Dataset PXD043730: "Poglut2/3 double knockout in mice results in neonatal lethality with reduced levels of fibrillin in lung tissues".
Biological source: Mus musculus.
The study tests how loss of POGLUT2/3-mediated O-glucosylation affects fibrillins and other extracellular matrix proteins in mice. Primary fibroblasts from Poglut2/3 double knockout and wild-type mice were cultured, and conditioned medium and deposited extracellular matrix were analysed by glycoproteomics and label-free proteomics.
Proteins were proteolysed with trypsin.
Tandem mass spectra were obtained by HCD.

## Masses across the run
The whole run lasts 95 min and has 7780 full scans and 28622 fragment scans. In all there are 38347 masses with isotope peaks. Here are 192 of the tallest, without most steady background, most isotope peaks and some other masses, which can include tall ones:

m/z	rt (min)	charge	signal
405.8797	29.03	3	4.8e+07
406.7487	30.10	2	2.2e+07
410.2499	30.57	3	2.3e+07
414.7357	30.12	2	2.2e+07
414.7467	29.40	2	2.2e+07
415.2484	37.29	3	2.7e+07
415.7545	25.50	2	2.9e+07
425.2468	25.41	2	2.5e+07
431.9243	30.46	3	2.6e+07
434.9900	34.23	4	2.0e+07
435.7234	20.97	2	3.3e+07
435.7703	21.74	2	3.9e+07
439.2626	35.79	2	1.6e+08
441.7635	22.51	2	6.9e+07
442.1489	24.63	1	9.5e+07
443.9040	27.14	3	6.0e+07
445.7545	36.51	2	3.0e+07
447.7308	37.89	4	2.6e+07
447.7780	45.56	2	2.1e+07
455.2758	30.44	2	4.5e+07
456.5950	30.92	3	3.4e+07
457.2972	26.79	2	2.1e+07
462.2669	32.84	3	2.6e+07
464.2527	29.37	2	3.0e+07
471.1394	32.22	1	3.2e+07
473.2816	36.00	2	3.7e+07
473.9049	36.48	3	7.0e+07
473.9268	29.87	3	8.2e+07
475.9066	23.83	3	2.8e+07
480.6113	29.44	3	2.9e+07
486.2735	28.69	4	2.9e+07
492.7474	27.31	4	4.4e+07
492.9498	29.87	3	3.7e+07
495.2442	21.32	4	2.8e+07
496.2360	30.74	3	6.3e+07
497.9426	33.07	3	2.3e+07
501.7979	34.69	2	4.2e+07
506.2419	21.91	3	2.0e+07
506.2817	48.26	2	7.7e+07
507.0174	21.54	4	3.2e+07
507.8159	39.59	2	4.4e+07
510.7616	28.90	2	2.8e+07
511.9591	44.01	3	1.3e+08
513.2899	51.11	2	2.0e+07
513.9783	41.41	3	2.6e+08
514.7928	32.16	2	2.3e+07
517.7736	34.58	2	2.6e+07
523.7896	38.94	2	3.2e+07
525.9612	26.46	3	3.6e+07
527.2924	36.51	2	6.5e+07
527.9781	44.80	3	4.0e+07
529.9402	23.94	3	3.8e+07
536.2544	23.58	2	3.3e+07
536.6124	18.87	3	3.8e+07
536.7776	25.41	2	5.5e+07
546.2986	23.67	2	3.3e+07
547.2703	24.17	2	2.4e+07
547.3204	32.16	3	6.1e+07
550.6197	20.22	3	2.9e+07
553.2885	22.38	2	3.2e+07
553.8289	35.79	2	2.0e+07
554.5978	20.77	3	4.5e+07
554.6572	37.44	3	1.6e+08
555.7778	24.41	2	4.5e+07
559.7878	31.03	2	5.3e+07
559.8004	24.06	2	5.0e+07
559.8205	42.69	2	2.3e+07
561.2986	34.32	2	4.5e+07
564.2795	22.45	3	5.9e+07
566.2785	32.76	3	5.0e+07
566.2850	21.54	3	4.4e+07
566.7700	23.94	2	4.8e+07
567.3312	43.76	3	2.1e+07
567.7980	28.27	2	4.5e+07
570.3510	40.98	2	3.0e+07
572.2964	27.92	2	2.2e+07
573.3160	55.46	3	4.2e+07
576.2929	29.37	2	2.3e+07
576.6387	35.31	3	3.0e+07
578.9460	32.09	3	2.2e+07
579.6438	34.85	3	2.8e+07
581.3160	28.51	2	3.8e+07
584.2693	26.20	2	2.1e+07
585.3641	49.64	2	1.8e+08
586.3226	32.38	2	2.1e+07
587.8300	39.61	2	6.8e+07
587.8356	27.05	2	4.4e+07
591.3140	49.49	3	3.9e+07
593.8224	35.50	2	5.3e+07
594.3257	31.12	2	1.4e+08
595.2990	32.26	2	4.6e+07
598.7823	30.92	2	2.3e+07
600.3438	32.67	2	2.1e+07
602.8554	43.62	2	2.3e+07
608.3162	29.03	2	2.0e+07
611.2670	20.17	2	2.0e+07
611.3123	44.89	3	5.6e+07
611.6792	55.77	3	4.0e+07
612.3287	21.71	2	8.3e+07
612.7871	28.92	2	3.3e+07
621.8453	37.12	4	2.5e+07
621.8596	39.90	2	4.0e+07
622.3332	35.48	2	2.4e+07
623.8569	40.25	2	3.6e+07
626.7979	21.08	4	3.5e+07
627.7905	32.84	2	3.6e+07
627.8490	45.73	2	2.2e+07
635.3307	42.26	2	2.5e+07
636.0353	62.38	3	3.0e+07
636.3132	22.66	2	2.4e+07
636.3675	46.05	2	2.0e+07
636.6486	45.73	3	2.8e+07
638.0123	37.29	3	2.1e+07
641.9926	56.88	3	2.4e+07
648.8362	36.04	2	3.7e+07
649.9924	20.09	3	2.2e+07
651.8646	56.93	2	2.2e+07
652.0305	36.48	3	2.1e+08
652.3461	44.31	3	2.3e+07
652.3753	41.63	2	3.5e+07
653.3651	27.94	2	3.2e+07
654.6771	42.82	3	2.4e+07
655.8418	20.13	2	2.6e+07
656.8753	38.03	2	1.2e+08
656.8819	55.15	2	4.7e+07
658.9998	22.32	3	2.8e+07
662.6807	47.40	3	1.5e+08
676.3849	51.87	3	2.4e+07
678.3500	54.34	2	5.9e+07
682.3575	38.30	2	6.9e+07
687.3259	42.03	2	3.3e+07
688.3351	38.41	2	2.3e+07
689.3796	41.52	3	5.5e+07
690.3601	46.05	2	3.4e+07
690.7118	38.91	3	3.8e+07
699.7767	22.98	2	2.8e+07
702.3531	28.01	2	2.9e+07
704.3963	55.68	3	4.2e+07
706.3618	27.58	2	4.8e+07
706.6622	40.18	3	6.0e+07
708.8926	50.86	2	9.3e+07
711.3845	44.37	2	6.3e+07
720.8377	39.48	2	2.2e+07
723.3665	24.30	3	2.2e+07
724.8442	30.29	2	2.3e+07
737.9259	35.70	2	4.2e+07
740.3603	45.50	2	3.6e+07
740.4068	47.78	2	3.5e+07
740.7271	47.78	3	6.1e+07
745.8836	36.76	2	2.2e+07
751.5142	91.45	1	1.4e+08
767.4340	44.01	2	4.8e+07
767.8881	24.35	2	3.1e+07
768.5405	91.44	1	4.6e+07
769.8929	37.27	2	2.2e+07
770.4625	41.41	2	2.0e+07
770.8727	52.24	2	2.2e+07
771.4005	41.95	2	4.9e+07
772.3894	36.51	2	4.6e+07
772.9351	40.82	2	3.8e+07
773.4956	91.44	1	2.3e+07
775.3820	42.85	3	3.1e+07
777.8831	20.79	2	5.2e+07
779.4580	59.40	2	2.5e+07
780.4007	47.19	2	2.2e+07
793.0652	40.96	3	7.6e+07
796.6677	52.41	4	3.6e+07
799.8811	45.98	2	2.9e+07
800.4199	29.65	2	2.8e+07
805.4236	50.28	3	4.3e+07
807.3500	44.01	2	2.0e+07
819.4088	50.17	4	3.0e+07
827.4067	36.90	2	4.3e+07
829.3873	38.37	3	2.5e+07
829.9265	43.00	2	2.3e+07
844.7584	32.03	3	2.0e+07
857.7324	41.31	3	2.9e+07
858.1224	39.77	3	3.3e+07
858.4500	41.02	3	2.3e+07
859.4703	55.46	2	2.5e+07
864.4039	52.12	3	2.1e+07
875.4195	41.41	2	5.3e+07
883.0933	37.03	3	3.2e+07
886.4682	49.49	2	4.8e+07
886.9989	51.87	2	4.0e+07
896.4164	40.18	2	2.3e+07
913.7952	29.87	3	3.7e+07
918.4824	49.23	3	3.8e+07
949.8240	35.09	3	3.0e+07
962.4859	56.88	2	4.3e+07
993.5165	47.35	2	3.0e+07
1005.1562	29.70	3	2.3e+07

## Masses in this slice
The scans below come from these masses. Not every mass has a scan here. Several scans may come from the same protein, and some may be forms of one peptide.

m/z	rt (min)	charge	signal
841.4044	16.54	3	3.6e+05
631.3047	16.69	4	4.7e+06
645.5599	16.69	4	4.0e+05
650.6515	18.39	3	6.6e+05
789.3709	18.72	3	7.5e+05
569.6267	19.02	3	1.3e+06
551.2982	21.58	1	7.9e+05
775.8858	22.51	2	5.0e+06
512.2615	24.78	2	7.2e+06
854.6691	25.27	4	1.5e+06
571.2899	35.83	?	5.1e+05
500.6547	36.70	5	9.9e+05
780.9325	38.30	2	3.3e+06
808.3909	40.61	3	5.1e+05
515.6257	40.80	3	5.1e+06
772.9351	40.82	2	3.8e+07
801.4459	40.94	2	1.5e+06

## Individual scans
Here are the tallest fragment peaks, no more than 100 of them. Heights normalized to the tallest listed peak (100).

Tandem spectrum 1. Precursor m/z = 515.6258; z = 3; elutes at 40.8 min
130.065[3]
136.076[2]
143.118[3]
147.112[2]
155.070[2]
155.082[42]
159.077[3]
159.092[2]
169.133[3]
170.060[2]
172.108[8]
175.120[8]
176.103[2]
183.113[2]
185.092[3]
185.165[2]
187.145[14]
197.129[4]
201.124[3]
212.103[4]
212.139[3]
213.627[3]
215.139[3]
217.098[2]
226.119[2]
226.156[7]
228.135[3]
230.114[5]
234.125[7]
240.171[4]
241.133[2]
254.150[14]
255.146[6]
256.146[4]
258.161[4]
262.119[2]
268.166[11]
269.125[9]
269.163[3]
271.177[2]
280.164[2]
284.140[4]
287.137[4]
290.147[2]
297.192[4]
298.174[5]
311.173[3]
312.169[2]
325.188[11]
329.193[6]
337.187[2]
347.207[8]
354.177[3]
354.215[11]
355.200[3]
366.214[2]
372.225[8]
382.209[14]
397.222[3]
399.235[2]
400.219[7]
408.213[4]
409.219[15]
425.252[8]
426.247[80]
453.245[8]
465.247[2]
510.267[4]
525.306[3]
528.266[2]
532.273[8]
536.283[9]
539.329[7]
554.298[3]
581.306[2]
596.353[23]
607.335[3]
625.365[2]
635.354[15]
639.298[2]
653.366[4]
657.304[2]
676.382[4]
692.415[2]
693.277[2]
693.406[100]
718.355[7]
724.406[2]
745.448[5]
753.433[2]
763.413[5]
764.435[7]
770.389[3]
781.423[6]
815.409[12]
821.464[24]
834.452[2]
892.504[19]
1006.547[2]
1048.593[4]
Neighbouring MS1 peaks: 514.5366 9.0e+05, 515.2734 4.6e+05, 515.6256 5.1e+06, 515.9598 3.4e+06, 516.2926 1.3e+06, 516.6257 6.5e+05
Explained peaks:
175.120,y1+
329.193,y3+
426.247,y4+
213.627,y4++
539.329,y5+
596.353,y6+
693.406,y7+
347.207,y7++
764.435,y8+
821.464,y9+
892.504,y10+
1048.593,y12+
230.114,b3+
287.137,b4+
400.219,b5+
554.298,b7+
653.366,b8+
724.406,b9+
781.423,b10+
255.146,y2-NH3+
312.169,y3-NH3+
409.219,y4-NH3+
676.382,y7-NH3+
212.103,b3-H2O+
269.125,b4-H2O+
382.209,b5-H2O+
536.283,b7-H2O+
635.354,b8-H2O+
763.413,b10-H2O+
834.452,b11-H2O+
372.225,a5+
625.365,a8+
155.082,int PG
159.077,int TG
226.119,int GAP
228.135,int GVA
254.150,int PGV
268.166,int GLP
325.188,int GLPG
453.245,int PGVAGA
Sequence: GATGLPGVAGAPGLPGPR
Match probability: 0.99
From: Collagen alpha-2(I) chain (Col1a2, Q01149)

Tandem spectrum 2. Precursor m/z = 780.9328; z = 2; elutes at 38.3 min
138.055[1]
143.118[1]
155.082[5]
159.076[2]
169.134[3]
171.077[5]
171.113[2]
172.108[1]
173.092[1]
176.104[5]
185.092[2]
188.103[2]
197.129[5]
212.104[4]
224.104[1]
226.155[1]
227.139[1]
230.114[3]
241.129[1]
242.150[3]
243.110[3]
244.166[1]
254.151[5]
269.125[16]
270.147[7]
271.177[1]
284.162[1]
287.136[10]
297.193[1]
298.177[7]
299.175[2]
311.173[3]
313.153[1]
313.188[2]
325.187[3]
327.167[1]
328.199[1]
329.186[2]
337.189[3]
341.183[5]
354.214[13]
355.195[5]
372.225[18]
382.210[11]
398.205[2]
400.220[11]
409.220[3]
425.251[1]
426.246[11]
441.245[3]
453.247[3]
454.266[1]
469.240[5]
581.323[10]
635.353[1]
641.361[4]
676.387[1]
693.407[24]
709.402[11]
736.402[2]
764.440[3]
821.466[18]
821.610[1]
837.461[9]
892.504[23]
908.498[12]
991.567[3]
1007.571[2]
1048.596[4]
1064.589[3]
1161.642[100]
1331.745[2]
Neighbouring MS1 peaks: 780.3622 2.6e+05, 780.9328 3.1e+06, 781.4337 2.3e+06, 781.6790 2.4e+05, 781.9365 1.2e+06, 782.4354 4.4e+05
Relative to scan 1, the neutral mass is about 16.00 Da heavier. Recurring here: that scan's b4+, b5+, y4+, y7+, y8+, y9+, y10+ and y12+.
Explained peaks:
426.246,y4+
693.407,y7+
764.440,y8+
821.466,y9+
892.504,y10+
991.567,y11+
1048.596,y12+
1161.642,y13+
581.323,y13++
1331.745,y15+
230.114,b3+
287.136,b4+
400.220,b5+
409.220,y4-NH3+
676.387,y7-NH3+
212.104,b3-H2O+
269.125,b4-H2O+
382.210,b5-H2O+
372.225,a5+
143.118,int GL-CO
155.082,int PG
159.076,int TG
171.077,int P[Oxidation]G
171.113,int GL
173.092,int AT
227.139,int LP[Oxidation]
270.147,int P[Oxidation]GV
284.162,int GLP[Oxidation]
299.175,int VAGA
325.187,int GLPG
341.183,int GLP[Oxidation]G
398.205,int P[Oxidation]GVAG
469.240,int P[Oxidation]GVAGA
Sequence: GATGLP[Oxidation]GVAGAPGLPGPR
Match probability: 0.70
From: Collagen alpha-2(I) chain (Col1a2, Q01149), if the peptide is right

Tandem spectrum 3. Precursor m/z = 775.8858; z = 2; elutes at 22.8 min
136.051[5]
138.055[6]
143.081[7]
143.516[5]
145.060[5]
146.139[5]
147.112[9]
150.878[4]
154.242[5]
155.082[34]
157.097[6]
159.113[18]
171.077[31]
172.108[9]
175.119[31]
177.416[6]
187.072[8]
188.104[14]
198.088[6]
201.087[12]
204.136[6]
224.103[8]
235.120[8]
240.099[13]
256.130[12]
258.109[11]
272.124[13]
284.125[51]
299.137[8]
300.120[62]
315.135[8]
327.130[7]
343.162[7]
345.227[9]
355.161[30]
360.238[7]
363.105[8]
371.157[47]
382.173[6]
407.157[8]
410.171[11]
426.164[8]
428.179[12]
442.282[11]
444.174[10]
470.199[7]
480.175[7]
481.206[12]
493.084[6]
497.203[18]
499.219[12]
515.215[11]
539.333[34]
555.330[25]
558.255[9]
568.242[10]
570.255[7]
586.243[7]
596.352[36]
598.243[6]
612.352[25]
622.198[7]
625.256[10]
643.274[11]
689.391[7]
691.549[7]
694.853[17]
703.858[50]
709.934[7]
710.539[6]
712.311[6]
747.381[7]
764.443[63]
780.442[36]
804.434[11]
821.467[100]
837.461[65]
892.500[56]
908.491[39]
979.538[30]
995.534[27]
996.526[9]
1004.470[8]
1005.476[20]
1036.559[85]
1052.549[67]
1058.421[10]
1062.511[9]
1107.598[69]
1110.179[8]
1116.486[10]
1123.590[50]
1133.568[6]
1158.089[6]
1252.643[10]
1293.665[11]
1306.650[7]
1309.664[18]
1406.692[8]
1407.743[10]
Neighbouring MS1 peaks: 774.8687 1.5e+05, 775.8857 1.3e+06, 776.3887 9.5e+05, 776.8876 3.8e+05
Explained peaks:
175.119,y1+
345.227,y3+
555.330,y5+
612.352,y6+
780.442,y8+
837.461,y9+
908.491,y10+
995.534,y11+
1052.549,y12+
1123.590,y13+
1252.643,y14+
1309.664,y15+
1406.692,y16+
703.858,y16++
747.381,y17++
145.060,b2+
299.137,b4+
428.179,b5+
499.219,b6+
643.274,b8+
694.853,y16-H2O++
224.103,b3-H2O+
410.171,b5-H2O+
481.206,b6-H2O+
625.256,b8-H2O+
240.099,int GEA-H2O
258.109,int GEA
284.125,int PGE
355.161,int PGEA
371.157,int SPGE
Sequence: GSPGEAGSAGPAGPP[Oxidation]GLR
Match probability: 0.35
Alternatives: GSPGEAGSAGPAGP[Oxidation]PGLR (0.15); GSP[Oxidation]GEAGSAGPAGPPGLR (0.10); GSPGEAGSAGP[Oxidation]AGPPGLR (0.10)
Positional isomers that this scan does not fully resolve.
From: Collagen alpha-2(I) chain (Col1a2, Q01149), if the peptide is right

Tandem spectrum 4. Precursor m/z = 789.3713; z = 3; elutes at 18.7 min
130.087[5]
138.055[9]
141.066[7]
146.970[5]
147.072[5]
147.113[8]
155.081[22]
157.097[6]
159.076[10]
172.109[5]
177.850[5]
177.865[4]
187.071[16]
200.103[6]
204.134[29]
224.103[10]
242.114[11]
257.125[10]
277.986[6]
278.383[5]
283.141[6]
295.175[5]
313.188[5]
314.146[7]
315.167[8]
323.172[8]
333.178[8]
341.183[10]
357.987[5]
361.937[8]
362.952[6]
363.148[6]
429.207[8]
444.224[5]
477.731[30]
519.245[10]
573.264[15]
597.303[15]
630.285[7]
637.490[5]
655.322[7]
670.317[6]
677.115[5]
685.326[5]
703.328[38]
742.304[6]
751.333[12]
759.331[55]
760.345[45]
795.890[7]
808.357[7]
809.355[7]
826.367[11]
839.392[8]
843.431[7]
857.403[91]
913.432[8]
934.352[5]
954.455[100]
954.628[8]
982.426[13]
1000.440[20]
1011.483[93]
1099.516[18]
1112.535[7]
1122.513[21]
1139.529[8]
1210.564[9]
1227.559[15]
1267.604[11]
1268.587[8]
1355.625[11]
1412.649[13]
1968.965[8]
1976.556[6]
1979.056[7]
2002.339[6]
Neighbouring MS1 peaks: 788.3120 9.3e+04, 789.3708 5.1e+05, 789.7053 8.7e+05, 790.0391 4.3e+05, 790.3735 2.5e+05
Explained peaks:
147.113,y1+
204.134,y2+
333.178,y3+
519.245,y5+
703.328,y7+
760.345,y8+
857.403,y9+
429.207,y9++
954.455,y10+
477.731,y10++
1011.483,y11+
1139.529,y12+
1210.564,y13+
1267.604,y14+
187.071,b2+
573.264,b6+
630.285,b7+
759.331,b8+
1000.440,b11+
1099.516,b12+
1227.559,b14+
1355.625,b15+
1412.649,b16+
130.087,y1-NH3+
315.167,y3-H2O+
685.326,y7-H2O+
839.392,y9-H2O+
1122.513,y12-NH3+
742.304,b8-NH3+
982.426,b11-H2O+
159.076,a2+
155.081,int PG
157.097,int VG
172.109,int AQ-CO
200.103,int AQ
224.103,int PGS-H2O
242.114,int PGS
257.125,int GAQ
283.141,int QGP
314.146,int GAQG
341.183,int PGSV
Sequence: GESGNKGEPGSVGAQGPPGPSGEEGK
Match probability: 0.99
From: Collagen alpha-2(I) chain (Col1a2, Q01149)

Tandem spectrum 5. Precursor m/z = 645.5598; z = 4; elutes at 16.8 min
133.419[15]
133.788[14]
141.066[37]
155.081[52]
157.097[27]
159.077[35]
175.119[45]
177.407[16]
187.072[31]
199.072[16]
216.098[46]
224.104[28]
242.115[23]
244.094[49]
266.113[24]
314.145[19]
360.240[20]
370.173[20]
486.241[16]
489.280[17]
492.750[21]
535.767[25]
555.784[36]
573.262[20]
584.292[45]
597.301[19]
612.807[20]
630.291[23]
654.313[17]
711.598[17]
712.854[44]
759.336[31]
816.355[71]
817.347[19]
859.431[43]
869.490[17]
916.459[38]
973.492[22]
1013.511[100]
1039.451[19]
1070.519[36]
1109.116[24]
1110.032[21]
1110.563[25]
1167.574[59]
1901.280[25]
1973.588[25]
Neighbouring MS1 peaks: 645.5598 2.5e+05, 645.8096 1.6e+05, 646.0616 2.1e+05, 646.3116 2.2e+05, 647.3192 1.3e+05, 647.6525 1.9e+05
Explained peaks:
175.119,y1+
360.240,y3+
489.280,y4+
859.431,y8+
916.459,y9+
1013.511,y10+
1110.563,y11+
555.784,y11++
1167.574,y12+
584.292,y12++
244.094,b2+
630.291,b6+
816.355,b8+
1039.451,b11-H2O+
216.098,a2+
155.081,int PG
157.097,int VG
159.077,int GE-CO
187.072,int GE
224.104,int PGS-H2O
242.115,int PGS
314.145,int GAQG
Sequence: [Carbamidomethyl]-GESGNKGEPGSVGAQGPPGPSGEEGKR
Match probability: 0.25
Alternatives: GESGNK[Carbamidomethyl]GEPGSVGAQGPPGPSGEEGKR (0.05)
Positional isomers that this scan does not fully resolve.
From: Collagen alpha-2(I) chain (Col1a2, Q01149), if the peptide is right

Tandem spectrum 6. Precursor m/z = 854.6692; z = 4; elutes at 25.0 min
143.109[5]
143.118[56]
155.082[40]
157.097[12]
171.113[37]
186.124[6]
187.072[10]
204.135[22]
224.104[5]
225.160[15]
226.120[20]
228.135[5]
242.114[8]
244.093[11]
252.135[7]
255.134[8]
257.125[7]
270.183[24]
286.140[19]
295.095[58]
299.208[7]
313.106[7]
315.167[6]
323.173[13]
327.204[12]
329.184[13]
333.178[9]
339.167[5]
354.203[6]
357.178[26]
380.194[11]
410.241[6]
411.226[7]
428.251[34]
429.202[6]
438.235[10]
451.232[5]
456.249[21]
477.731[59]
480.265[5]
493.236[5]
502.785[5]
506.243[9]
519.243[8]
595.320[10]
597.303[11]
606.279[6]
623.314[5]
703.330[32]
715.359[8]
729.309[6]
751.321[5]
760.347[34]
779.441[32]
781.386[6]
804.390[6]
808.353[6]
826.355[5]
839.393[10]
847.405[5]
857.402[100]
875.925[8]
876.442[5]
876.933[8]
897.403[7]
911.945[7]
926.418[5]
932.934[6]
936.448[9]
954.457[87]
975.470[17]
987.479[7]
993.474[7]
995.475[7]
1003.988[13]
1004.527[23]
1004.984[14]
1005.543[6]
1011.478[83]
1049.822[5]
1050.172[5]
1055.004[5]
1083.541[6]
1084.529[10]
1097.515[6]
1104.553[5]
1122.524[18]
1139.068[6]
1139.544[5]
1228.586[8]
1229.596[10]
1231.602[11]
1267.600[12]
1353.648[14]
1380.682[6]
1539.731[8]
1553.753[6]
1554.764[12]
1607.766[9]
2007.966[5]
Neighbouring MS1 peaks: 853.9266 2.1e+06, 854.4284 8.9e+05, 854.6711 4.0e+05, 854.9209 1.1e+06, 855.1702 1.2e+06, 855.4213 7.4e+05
Compared with scan 4, the neutral mass is about 1049.56 Da heavier. Shared peaks include scan 4's y8+, y9+, y9++, y10+, y10++, y11+, y12+ and y14+.
Explained peaks:
204.135,y2+
333.178,y3+
519.243,y5+
606.279,y6+
703.330,y7+
760.347,y8+
857.402,y9+
429.202,y9++
954.457,y10+
477.731,y10++
1011.478,y11+
506.243,y11++
1139.544,y12+
1267.600,y14+
1607.766,y18+
804.390,y18++
987.479,y33+++
171.113,b2+
270.183,b3+
327.204,b4+
456.249,b5+
1380.682,b16+
1139.068,b26++
1231.602,b28++
186.124,y2-H2O+
315.167,y3-H2O+
839.393,y9-H2O+
936.448,y10-H2O+
993.474,y11-H2O+
438.235,b5-H2O+
143.118,a2+
299.208,a4+
428.251,a5+
155.082,int PG
157.097,int VG
187.072,int GE
224.104,int PGS-H2O
226.120,int GPA
228.135,int VGA
242.114,int PGS
252.135,int PGP
257.125,int GAQ
286.140,int VGE
323.173,int PGPA
339.167,int PGPS
380.194,int QGPP
Sequence: GLVGEPGPAGSKGESGNKGEPGSVGAQGPPGPSGEEGK
Match probability: 0.90
From: Collagen alpha-2(I) chain (Col1a2, Q01149)

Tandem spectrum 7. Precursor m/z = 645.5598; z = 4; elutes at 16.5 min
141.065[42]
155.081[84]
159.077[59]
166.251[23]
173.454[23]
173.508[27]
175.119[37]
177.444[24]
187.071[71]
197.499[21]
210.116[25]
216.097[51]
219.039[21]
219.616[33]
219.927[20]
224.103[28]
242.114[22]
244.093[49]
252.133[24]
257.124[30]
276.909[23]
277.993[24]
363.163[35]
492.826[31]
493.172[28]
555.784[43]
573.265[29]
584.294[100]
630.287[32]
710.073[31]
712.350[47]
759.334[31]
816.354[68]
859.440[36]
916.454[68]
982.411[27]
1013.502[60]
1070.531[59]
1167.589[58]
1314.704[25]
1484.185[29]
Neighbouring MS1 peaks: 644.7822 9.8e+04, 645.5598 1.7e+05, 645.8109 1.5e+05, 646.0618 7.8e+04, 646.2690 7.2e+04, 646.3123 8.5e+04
Explained peaks:
175.119,y1+
859.440,y8+
916.454,y9+
1013.502,y10+
555.784,y11++
1167.589,y12+
584.294,y12++
712.350,y15++
244.093,b2+
630.287,b6+
816.354,b8+
216.097,a2+
155.081,int PG
159.077,int GE-CO
187.071,int GE
224.103,int PGS-H2O
242.114,int PGS
257.124,int GAQ
Sequence: [Carbamidomethyl]-GESGNKGEPGSVGAQGPPGPSGEEGKR
Match probability: 0.20
Alternatives: GESGNK[Carbamidomethyl]GEPGSVGAQGPPGPSGEEGKR (0.05)
Positional isomers that this scan does not fully resolve.
From: Collagen alpha-2(I) chain (Col1a2, Q01149), if the peptide is right

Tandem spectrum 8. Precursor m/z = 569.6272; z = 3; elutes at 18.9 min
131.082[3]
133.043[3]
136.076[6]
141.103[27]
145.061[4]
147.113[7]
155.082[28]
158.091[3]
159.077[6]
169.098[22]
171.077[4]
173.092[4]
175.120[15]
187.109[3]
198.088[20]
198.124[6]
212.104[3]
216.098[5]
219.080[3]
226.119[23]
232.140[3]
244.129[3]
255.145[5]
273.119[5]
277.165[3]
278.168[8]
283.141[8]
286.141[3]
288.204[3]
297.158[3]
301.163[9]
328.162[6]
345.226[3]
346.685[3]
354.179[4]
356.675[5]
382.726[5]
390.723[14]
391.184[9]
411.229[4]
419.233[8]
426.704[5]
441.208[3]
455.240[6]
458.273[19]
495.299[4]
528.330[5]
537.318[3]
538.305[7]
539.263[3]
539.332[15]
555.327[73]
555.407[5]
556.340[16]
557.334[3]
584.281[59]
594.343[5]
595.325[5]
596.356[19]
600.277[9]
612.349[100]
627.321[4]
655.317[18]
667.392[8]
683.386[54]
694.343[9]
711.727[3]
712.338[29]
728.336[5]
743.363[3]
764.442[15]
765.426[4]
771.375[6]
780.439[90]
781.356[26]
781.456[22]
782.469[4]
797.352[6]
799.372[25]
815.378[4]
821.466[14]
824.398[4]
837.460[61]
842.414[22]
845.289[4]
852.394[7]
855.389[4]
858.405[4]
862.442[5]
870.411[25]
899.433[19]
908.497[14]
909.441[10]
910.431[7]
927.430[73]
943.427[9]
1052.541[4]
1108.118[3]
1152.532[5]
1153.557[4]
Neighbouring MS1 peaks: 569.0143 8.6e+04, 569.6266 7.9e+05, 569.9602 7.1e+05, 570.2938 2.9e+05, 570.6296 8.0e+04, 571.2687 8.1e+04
Explained peaks:
175.120,y1+
288.204,y2+
345.226,y3+
458.273,y4+
555.327,y5+
278.168,y5++
612.349,y6+
683.386,y7+
780.439,y8+
390.723,y8++
837.460,y9+
419.233,y9++
908.497,y10+
301.163,b3+
455.240,b5+
584.281,b6+
655.317,b7+
328.162,b7++
712.338,b8+
356.675,b8++
799.372,b9+
870.411,b10+
927.430,b11+
158.091,y1-NH3+
538.305,y5-NH3+
595.325,y6-NH3+
781.356,b9-H2O+
391.184,b9-H2O++
852.394,b10-H2O+
426.704,b10-H2O++
539.263,b13-H2O++
627.321,a7+
771.375,a9+
842.414,a10+
899.433,a11+
131.082,int SA-CO
141.103,int PA-CO
145.061,int GS
155.082,int PG
159.077,int SA
169.098,int PA
171.077,int P[Oxidation]G
198.088,int AGS-H2O
216.098,int AGS
226.119,int AGP
273.119,int GSAG
283.141,int GPAG
297.158,int AGPA
Sequence: RGSPGEAGSAGPAGPP[Oxidation]GLR
Match probability: 0.90
From: Collagen alpha-2(I) chain (Col1a2, Q01149)

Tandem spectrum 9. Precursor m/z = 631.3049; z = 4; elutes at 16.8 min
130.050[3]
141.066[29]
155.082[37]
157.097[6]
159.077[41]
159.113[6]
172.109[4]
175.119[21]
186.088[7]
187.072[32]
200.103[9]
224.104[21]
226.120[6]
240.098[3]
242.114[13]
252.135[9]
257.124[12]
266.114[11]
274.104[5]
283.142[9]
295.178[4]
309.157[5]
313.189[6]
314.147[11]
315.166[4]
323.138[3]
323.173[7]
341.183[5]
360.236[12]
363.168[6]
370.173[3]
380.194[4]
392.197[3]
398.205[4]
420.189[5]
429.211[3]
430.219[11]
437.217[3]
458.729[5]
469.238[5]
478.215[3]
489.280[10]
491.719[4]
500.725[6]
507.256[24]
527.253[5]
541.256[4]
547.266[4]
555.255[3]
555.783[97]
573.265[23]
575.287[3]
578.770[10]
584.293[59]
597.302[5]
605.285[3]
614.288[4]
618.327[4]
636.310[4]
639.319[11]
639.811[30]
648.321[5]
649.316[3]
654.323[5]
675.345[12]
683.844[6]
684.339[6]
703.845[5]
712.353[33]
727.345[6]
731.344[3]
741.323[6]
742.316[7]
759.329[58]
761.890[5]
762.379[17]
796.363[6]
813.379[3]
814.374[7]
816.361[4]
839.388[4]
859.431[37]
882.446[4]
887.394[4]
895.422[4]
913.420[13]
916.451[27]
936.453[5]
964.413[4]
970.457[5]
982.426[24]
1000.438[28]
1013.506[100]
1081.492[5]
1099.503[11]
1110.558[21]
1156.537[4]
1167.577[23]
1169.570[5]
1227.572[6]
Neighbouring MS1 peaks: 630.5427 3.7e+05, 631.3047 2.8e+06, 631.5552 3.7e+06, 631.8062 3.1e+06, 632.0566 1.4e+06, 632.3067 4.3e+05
Compared with scan 4, this peptide measures about 156.10 Da heavier. Recurring here: that scan's b2+, b6+, b8+, b11+, b12+ and b14+. Moved by the same mass: scan 4's y2+ to 360.236 (y3+ here), y3+ to 489.280 (y4+ here), y5+ to 675.345 (y6+ here), y7+ to 859.431 (y8+ here), y8+ to 916.451 (y9+ here).
Explained peaks:
175.119,y1+
360.236,y3+
489.280,y4+
618.327,y5+
675.345,y6+
762.379,y7+
859.431,y8+
430.219,y8++
916.451,y9+
458.729,y9++
1013.506,y10+
507.256,y10++
1110.558,y11+
555.783,y11++
1167.577,y12+
584.293,y12++
648.321,y13++
683.844,y14++
712.353,y15++
761.890,y16++
882.446,y19++
187.072,b2+
274.104,b3+
573.265,b6+
759.329,b8+
1000.438,b11+
500.725,b11++
1099.503,b12+
1156.537,b13+
578.770,b13++
1227.572,b14+
614.288,b14++
172.109,y3-NH3++
547.266,y11-NH3++
575.287,y12-H2O++
639.319,y13-H2O++
639.811,y13-NH3++
703.845,y15-NH3++
555.255,b6-H2O+
741.323,b8-H2O+
982.426,b11-H2O+
491.719,b11-H2O++
1081.492,b12-H2O+
541.256,b12-H2O++
605.285,b14-H2O++
159.077,a2+
155.082,int PG
157.097,int VG
186.088,int QG
200.103,int AQ
224.104,int PGS-H2O
242.114,int PGS
252.135,int GPP
257.124,int GAQ
283.142,int QGP
309.157,int GPPG
314.147,int GAQG
315.166,int KGE
341.183,int PGSV
380.194,int QGPP
398.205,int PGSVG
429.211,int NKGE
Sequence: GESGNKGEPGSVGAQGPPGPSGEEGKR
Match probability: 0.99
From: Collagen alpha-2(I) chain (Col1a2, Q01149)

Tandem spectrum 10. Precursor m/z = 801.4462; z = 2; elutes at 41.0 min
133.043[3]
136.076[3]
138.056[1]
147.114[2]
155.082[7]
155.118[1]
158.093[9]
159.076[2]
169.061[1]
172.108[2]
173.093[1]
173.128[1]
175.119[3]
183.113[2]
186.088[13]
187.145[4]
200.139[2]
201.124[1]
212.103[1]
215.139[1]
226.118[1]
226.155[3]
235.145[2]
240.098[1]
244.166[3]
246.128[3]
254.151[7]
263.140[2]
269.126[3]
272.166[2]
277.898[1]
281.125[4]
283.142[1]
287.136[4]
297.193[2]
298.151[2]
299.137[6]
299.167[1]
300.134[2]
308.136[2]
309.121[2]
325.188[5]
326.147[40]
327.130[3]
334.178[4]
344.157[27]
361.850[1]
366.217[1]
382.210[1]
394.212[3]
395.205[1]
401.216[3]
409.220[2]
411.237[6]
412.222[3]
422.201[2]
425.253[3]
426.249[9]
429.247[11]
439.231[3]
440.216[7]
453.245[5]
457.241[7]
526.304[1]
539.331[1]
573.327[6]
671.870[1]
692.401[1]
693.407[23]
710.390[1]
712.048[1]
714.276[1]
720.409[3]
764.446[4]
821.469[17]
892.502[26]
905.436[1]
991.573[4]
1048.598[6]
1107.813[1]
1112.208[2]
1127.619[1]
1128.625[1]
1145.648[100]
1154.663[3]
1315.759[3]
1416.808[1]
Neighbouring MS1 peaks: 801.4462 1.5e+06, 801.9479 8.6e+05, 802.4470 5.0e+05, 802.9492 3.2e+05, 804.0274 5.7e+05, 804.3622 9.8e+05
Against scan 1, the neutral mass is about 57.02 Da heavier. Recurring here: that scan's y1+, y4+, y5+, y7+, y8+, y9+, y10+ and y12+. Shifted by that mass: scan 1's b3+ to 287.136, b4+ to 344.157, b5+ to 457.241, b8+ to 710.390.
Explained peaks:
175.119,y1+
426.249,y4+
539.331,y5+
693.407,y7+
764.446,y8+
821.469,y9+
411.237,y9++
892.502,y10+
991.573,y11+
1048.598,y12+
1145.648,y13+
573.327,y13++
1315.759,y15+
1416.808,y16+
186.088,b2+
287.136,b3+
344.157,b4+
457.241,b5+
710.390,b8+
409.220,y4-NH3+
1128.625,y13-NH3+
269.126,b3-H2O+
326.147,b4-H2O+
439.231,b5-H2O+
158.093,a2+
429.247,a5+
155.082,int PG
159.076,int TG
173.093,int AT
226.118,int GAP
254.151,int PGV
283.142,int GAPG
325.188,int GLPG
382.210,int PGVAG
453.245,int PGVAGA
Sequence: [Carbamidomethyl]-GATGLPGVAGAPGLPGPR
Match probability: 0.70
From: Collagen alpha-2(I) chain (Col1a2, Q01149), if the peptide is right

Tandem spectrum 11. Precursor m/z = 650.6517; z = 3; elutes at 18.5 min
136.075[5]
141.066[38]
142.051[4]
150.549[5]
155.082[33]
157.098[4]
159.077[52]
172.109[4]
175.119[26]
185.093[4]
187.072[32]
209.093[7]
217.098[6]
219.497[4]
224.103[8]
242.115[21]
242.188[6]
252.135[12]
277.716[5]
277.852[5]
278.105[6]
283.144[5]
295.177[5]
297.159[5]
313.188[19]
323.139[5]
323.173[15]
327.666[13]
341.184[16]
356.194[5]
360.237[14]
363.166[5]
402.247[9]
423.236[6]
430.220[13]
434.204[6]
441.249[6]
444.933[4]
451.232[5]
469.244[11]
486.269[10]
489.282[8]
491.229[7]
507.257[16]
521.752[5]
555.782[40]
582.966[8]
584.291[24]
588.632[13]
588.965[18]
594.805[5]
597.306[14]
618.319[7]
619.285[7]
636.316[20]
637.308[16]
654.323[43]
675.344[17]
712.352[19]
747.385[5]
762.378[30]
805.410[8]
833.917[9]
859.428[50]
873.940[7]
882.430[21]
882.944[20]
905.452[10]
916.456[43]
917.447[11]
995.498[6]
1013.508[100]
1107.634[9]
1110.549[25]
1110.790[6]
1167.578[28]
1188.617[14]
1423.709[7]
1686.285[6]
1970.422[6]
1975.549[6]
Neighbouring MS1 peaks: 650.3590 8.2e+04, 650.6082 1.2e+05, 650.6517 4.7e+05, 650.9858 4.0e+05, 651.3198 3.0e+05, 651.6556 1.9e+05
Against scan 9, the neutral mass is about 572.26 Da lighter. Recurring here: that scan's y10+, y10++, y11+, y11++, y12+, y12++, y15++ and y19++.
Explained peaks:
175.119,y1+
360.237,y3+
489.282,y4+
618.319,y5+
675.344,y6+
762.378,y7+
859.428,y8+
430.220,y8++
916.456,y9+
1013.508,y10+
507.257,y10++
1110.549,y11+
555.782,y11++
1167.578,y12+
584.291,y12++
1423.709,y15+
712.352,y15++
805.410,y17++
833.917,y18++
882.430,y19++
588.632,y19+++
187.072,b2+
172.109,y3-NH3++
995.498,y10-H2O+
873.940,y19-NH3++
323.139,b4-H2O+
159.077,a2+
155.082,int PG
157.098,int VG
185.093,int PS
224.103,int PGS-H2O
242.115,int PGS
252.135,int GPP
341.184,int PGSV
356.194,int VGAQ
469.244,int PGSVGA
588.965,y19+++ iso1
Sequence: GEPGSVGAQGPPGPSGEEGKR
Match probability: 0.99
From: Collagen alpha-2(I) chain (Col1a2, Q01149)

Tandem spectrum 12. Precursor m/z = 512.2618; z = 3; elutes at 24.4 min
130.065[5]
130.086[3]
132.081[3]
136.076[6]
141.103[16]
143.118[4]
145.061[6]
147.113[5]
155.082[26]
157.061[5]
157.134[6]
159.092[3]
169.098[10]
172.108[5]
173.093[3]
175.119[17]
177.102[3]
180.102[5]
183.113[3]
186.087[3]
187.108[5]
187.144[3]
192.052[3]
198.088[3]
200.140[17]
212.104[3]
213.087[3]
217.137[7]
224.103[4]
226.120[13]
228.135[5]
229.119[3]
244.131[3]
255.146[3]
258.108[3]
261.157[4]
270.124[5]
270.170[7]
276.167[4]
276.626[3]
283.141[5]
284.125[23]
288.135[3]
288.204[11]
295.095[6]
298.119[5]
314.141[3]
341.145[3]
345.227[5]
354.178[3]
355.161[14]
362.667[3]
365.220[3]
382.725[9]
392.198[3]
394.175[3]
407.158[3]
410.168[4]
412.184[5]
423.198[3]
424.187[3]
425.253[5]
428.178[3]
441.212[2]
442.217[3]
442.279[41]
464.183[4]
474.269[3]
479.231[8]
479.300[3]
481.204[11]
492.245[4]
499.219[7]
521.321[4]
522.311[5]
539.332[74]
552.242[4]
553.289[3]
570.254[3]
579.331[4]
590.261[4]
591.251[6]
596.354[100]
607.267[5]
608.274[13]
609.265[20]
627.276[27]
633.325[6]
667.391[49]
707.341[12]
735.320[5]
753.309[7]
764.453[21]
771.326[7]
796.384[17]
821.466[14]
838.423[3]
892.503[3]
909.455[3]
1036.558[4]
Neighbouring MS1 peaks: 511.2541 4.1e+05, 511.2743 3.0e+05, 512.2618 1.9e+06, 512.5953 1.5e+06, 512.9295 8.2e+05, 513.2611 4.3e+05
Compared with scan 8, this peptide measures about 172.10 Da lighter. Recurring here: scan 8's y1+, y2+ and y3+.
Explained peaks:
175.119,y1+
288.204,y2+
345.227,y3+
442.279,y4+
539.332,y5+
270.170,y5++
596.354,y6+
667.391,y7+
382.725,y8++
821.466,y9+
892.503,y10+
1036.558,y12+
145.061,b2+
428.178,b5+
499.219,b6+
771.326,b10+
425.253,y4-NH3+
579.331,y6-NH3+
224.103,b3-H2O+
410.168,b5-H2O+
481.204,b6-H2O+
141.103,int PA-CO
155.082,int PG
169.098,int PA
226.120,int AGP
258.108,int GEA
283.141,int GPAG
284.125,int PGE
355.161,int PGEA
365.220,int PPGL
412.184,int PGEAG
Sequence: GSPGEAGSAGPAGPPGLR
Match probability: 0.99
From: Collagen alpha-2(I) chain (Col1a2, Q01149)

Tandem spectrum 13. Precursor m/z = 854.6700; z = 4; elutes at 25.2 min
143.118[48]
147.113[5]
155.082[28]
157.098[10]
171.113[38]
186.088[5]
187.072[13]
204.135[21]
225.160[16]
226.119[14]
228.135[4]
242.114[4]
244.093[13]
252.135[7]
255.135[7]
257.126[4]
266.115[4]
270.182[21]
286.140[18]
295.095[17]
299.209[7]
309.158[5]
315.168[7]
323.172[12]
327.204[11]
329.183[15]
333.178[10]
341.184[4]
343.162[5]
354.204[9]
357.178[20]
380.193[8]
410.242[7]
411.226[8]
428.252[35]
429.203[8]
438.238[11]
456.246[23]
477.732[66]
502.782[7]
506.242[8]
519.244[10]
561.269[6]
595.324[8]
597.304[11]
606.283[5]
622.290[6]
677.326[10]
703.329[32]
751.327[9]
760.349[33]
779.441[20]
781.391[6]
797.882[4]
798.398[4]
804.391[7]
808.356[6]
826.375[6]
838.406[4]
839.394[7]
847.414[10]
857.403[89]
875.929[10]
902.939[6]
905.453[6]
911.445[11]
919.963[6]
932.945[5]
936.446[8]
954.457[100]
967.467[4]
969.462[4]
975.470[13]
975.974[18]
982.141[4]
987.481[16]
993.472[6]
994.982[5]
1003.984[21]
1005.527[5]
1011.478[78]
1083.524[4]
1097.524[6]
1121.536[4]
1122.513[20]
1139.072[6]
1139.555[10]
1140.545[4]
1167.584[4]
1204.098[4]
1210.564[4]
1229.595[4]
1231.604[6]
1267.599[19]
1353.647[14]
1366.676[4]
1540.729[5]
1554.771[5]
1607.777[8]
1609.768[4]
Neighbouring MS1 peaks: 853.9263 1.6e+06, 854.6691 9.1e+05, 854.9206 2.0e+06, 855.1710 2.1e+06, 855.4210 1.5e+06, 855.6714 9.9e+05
The same precursor as scan 6 and at about the same time. Recurring here: scan 6's y10+, y10++, y11+, y11++, y14+, y18+, y18++ and y33+++.
Explained peaks:
147.113,y1+
204.135,y2+
333.178,y3+
519.244,y5+
703.329,y7+
760.349,y8+
857.403,y9+
429.203,y9++
954.457,y10+
477.732,y10++
1011.478,y11+
506.242,y11++
1210.564,y13+
1267.599,y14+
1366.676,y15+
1607.777,y18+
804.391,y18++
987.481,y33+++
171.113,b2+
270.182,b3+
327.204,b4+
456.246,b5+
1139.072,b26++
1231.604,b28++
315.168,y3-H2O+
343.162,y7-H2O++
839.394,y9-H2O+
936.446,y10-H2O+
993.472,y11-H2O+
1121.536,y12-H2O+
1122.513,y12-NH3+
561.269,y12-H2O++
438.238,b5-H2O+
143.118,a2+
299.209,a4+
428.252,a5+
155.082,int PG
157.098,int VG
186.088,int QG
187.072,int GE
226.119,int GPA
228.135,int VGA
242.114,int PGS
252.135,int PGP
257.126,int GAQ
286.140,int VGE
309.158,int GPPG
323.172,int PGPA
341.184,int PGSV
380.193,int QGPP
Sequence: GLVGEPGPAGSKGESGNKGEPGSVGAQGPPGPSGEEGK
Match probability: 0.99
From: Collagen alpha-2(I) chain (Col1a2, Q01149)

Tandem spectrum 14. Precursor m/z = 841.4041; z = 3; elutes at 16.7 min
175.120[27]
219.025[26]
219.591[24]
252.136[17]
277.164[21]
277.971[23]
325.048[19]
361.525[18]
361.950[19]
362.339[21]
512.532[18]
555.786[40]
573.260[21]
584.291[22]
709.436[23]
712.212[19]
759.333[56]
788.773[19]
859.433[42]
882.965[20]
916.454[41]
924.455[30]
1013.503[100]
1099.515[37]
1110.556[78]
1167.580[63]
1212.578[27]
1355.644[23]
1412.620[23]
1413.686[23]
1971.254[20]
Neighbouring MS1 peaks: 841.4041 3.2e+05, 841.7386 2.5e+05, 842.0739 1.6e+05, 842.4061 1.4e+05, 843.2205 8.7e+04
The same neutral mass as scan 9, in a different charge state and at about the same time. The peaks in common include that scan's y1+, y8+, y9+, y10+, y11+, y11++, y12+ and y12++.
Explained peaks:
175.120,y1+
859.433,y8+
916.454,y9+
1013.503,y10+
1110.556,y11+
555.786,y11++
1167.580,y12+
584.291,y12++
573.260,b6+
759.333,b8+
1099.515,b12+
1355.644,b15+
1412.620,b16+
252.136,int GPP
Sequence: GESGNKGEPGSVGAQGPPGPSGEEGKR
Match probability: 0.90
From: Collagen alpha-2(I) chain (Col1a2, Q01149)

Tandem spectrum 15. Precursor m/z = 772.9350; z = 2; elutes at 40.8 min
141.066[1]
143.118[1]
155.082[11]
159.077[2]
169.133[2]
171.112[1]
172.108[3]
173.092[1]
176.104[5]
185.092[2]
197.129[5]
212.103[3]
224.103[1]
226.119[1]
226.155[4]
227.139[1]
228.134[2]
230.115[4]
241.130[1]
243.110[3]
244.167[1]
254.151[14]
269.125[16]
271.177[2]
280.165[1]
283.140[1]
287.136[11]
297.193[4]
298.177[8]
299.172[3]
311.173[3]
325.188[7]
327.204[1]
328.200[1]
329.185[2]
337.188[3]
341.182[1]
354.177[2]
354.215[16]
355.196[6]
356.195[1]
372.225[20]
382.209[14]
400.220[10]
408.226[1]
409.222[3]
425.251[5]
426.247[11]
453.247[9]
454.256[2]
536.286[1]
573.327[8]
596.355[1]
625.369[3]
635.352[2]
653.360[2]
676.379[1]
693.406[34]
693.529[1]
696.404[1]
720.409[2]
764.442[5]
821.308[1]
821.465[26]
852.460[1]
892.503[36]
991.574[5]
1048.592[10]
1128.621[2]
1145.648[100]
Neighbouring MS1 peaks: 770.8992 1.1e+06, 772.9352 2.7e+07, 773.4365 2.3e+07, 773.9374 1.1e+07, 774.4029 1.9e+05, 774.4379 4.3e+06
The same neutral mass as scan 1, in a different charge state and at about the same time. Shared peaks include that scan's b8+, y4+, y6+, y7+, y8+, y9+, y10+ and y12+.
Explained peaks:
426.247,y4+
596.355,y6+
693.406,y7+
764.442,y8+
821.465,y9+
892.503,y10+
991.574,y11+
1048.592,y12+
1145.648,y13+
573.327,y13++
230.115,b3+
287.136,b4+
400.220,b5+
653.360,b8+
852.460,b11+
409.222,y4-NH3+
676.379,y7-NH3+
1128.621,y13-NH3+
212.103,b3-H2O+
269.125,b4-H2O+
382.209,b5-H2O+
536.286,b7-H2O+
635.352,b8-H2O+
372.225,a5+
625.369,a8+
141.066,int TG-H2O
143.118,int GL-CO
155.082,int PG
159.077,int TG
171.112,int GL
173.092,int AT
226.119,int GAP
228.134,int GVA
254.151,int PGV
283.140,int GAPG
299.172,int VAGA
325.188,int GLPG
453.247,int PGVAGA
Sequence: GATGLPGVAGAPGLPGPR
Match probability: 0.99
From: Collagen alpha-2(I) chain (Col1a2, Q01149)

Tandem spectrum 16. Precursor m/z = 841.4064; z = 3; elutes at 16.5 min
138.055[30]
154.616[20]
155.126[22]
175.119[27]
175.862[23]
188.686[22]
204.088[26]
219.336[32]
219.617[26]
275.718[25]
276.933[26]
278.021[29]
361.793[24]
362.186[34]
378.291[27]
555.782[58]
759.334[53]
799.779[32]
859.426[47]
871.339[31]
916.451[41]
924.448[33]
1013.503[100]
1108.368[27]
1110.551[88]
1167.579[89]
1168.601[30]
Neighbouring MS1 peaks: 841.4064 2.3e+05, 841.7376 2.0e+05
The same neutral mass as scan 9, at another charge and at about the same time. The peaks in common include that scan's b8+, y1+, y8+, y9+, y10+, y11+, y11++ and y12+.
Explained peaks:
175.119,y1+
859.426,y8+
916.451,y9+
1013.503,y10+
1110.551,y11+
555.782,y11++
1167.579,y12+
759.334,b8+
Sequence: GESGNKGEPGSVGAQGPPGPSGEEGKR
Match probability: 0.90
From: Collagen alpha-2(I) chain (Col1a2, Q01149)

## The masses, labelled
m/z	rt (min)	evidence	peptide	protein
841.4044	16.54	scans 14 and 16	GESGNKGEPGSVGAQGPPGPSGEEGKR	Col1a2
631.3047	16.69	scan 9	GESGNKGEPGSVGAQGPPGPSGEEGKR	Col1a2
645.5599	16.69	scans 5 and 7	[Carbamidomethyl]-GESGNKGEPGSVGAQGPPGPSGEEGKR (only a guess)	Col1a2, if the peptide is right
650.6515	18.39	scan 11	GEPGSVGAQGPPGPSGEEGKR	Col1a2
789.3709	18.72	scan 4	GESGNKGEPGSVGAQGPPGPSGEEGK	Col1a2
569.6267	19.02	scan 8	RGSPGEAGSAGPAGPP[Oxidation]GLR	Col1a2
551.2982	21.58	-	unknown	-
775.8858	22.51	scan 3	GSPGEAGSAGPAGPP[Oxidation]GLR (only a guess)	Col1a2, if the peptide is right
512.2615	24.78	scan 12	GSPGEAGSAGPAGPPGLR	Col1a2
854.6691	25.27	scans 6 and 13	GLVGEPGPAGSKGESGNKGEPGSVGAQGPPGPSGEEGK	Col1a2
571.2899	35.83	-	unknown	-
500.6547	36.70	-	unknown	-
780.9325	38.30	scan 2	GATGLP[Oxidation]GVAGAPGLPGPR (uncertain)	Col1a2, if the peptide is right
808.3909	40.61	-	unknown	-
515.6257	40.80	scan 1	GATGLPGVAGAPGLPGPR	Col1a2
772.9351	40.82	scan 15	GATGLPGVAGAPGLPGPR	Col1a2
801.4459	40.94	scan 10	[Carbamidomethyl]-GATGLPGVAGAPGLPGPR (uncertain)	Col1a2, if the peptide is right

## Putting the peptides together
- Scans 1, 4, 6, 8, 9, 11, 12, 13, 14, 15 and 16: 7 peptides of Collagen alpha-2(I) chain (Col1a2, Q01149). These scans cover residues 316-333 and 349-405 of its 1372 residues. Scans 2, 3, 5, 7 and 10 may belong here too.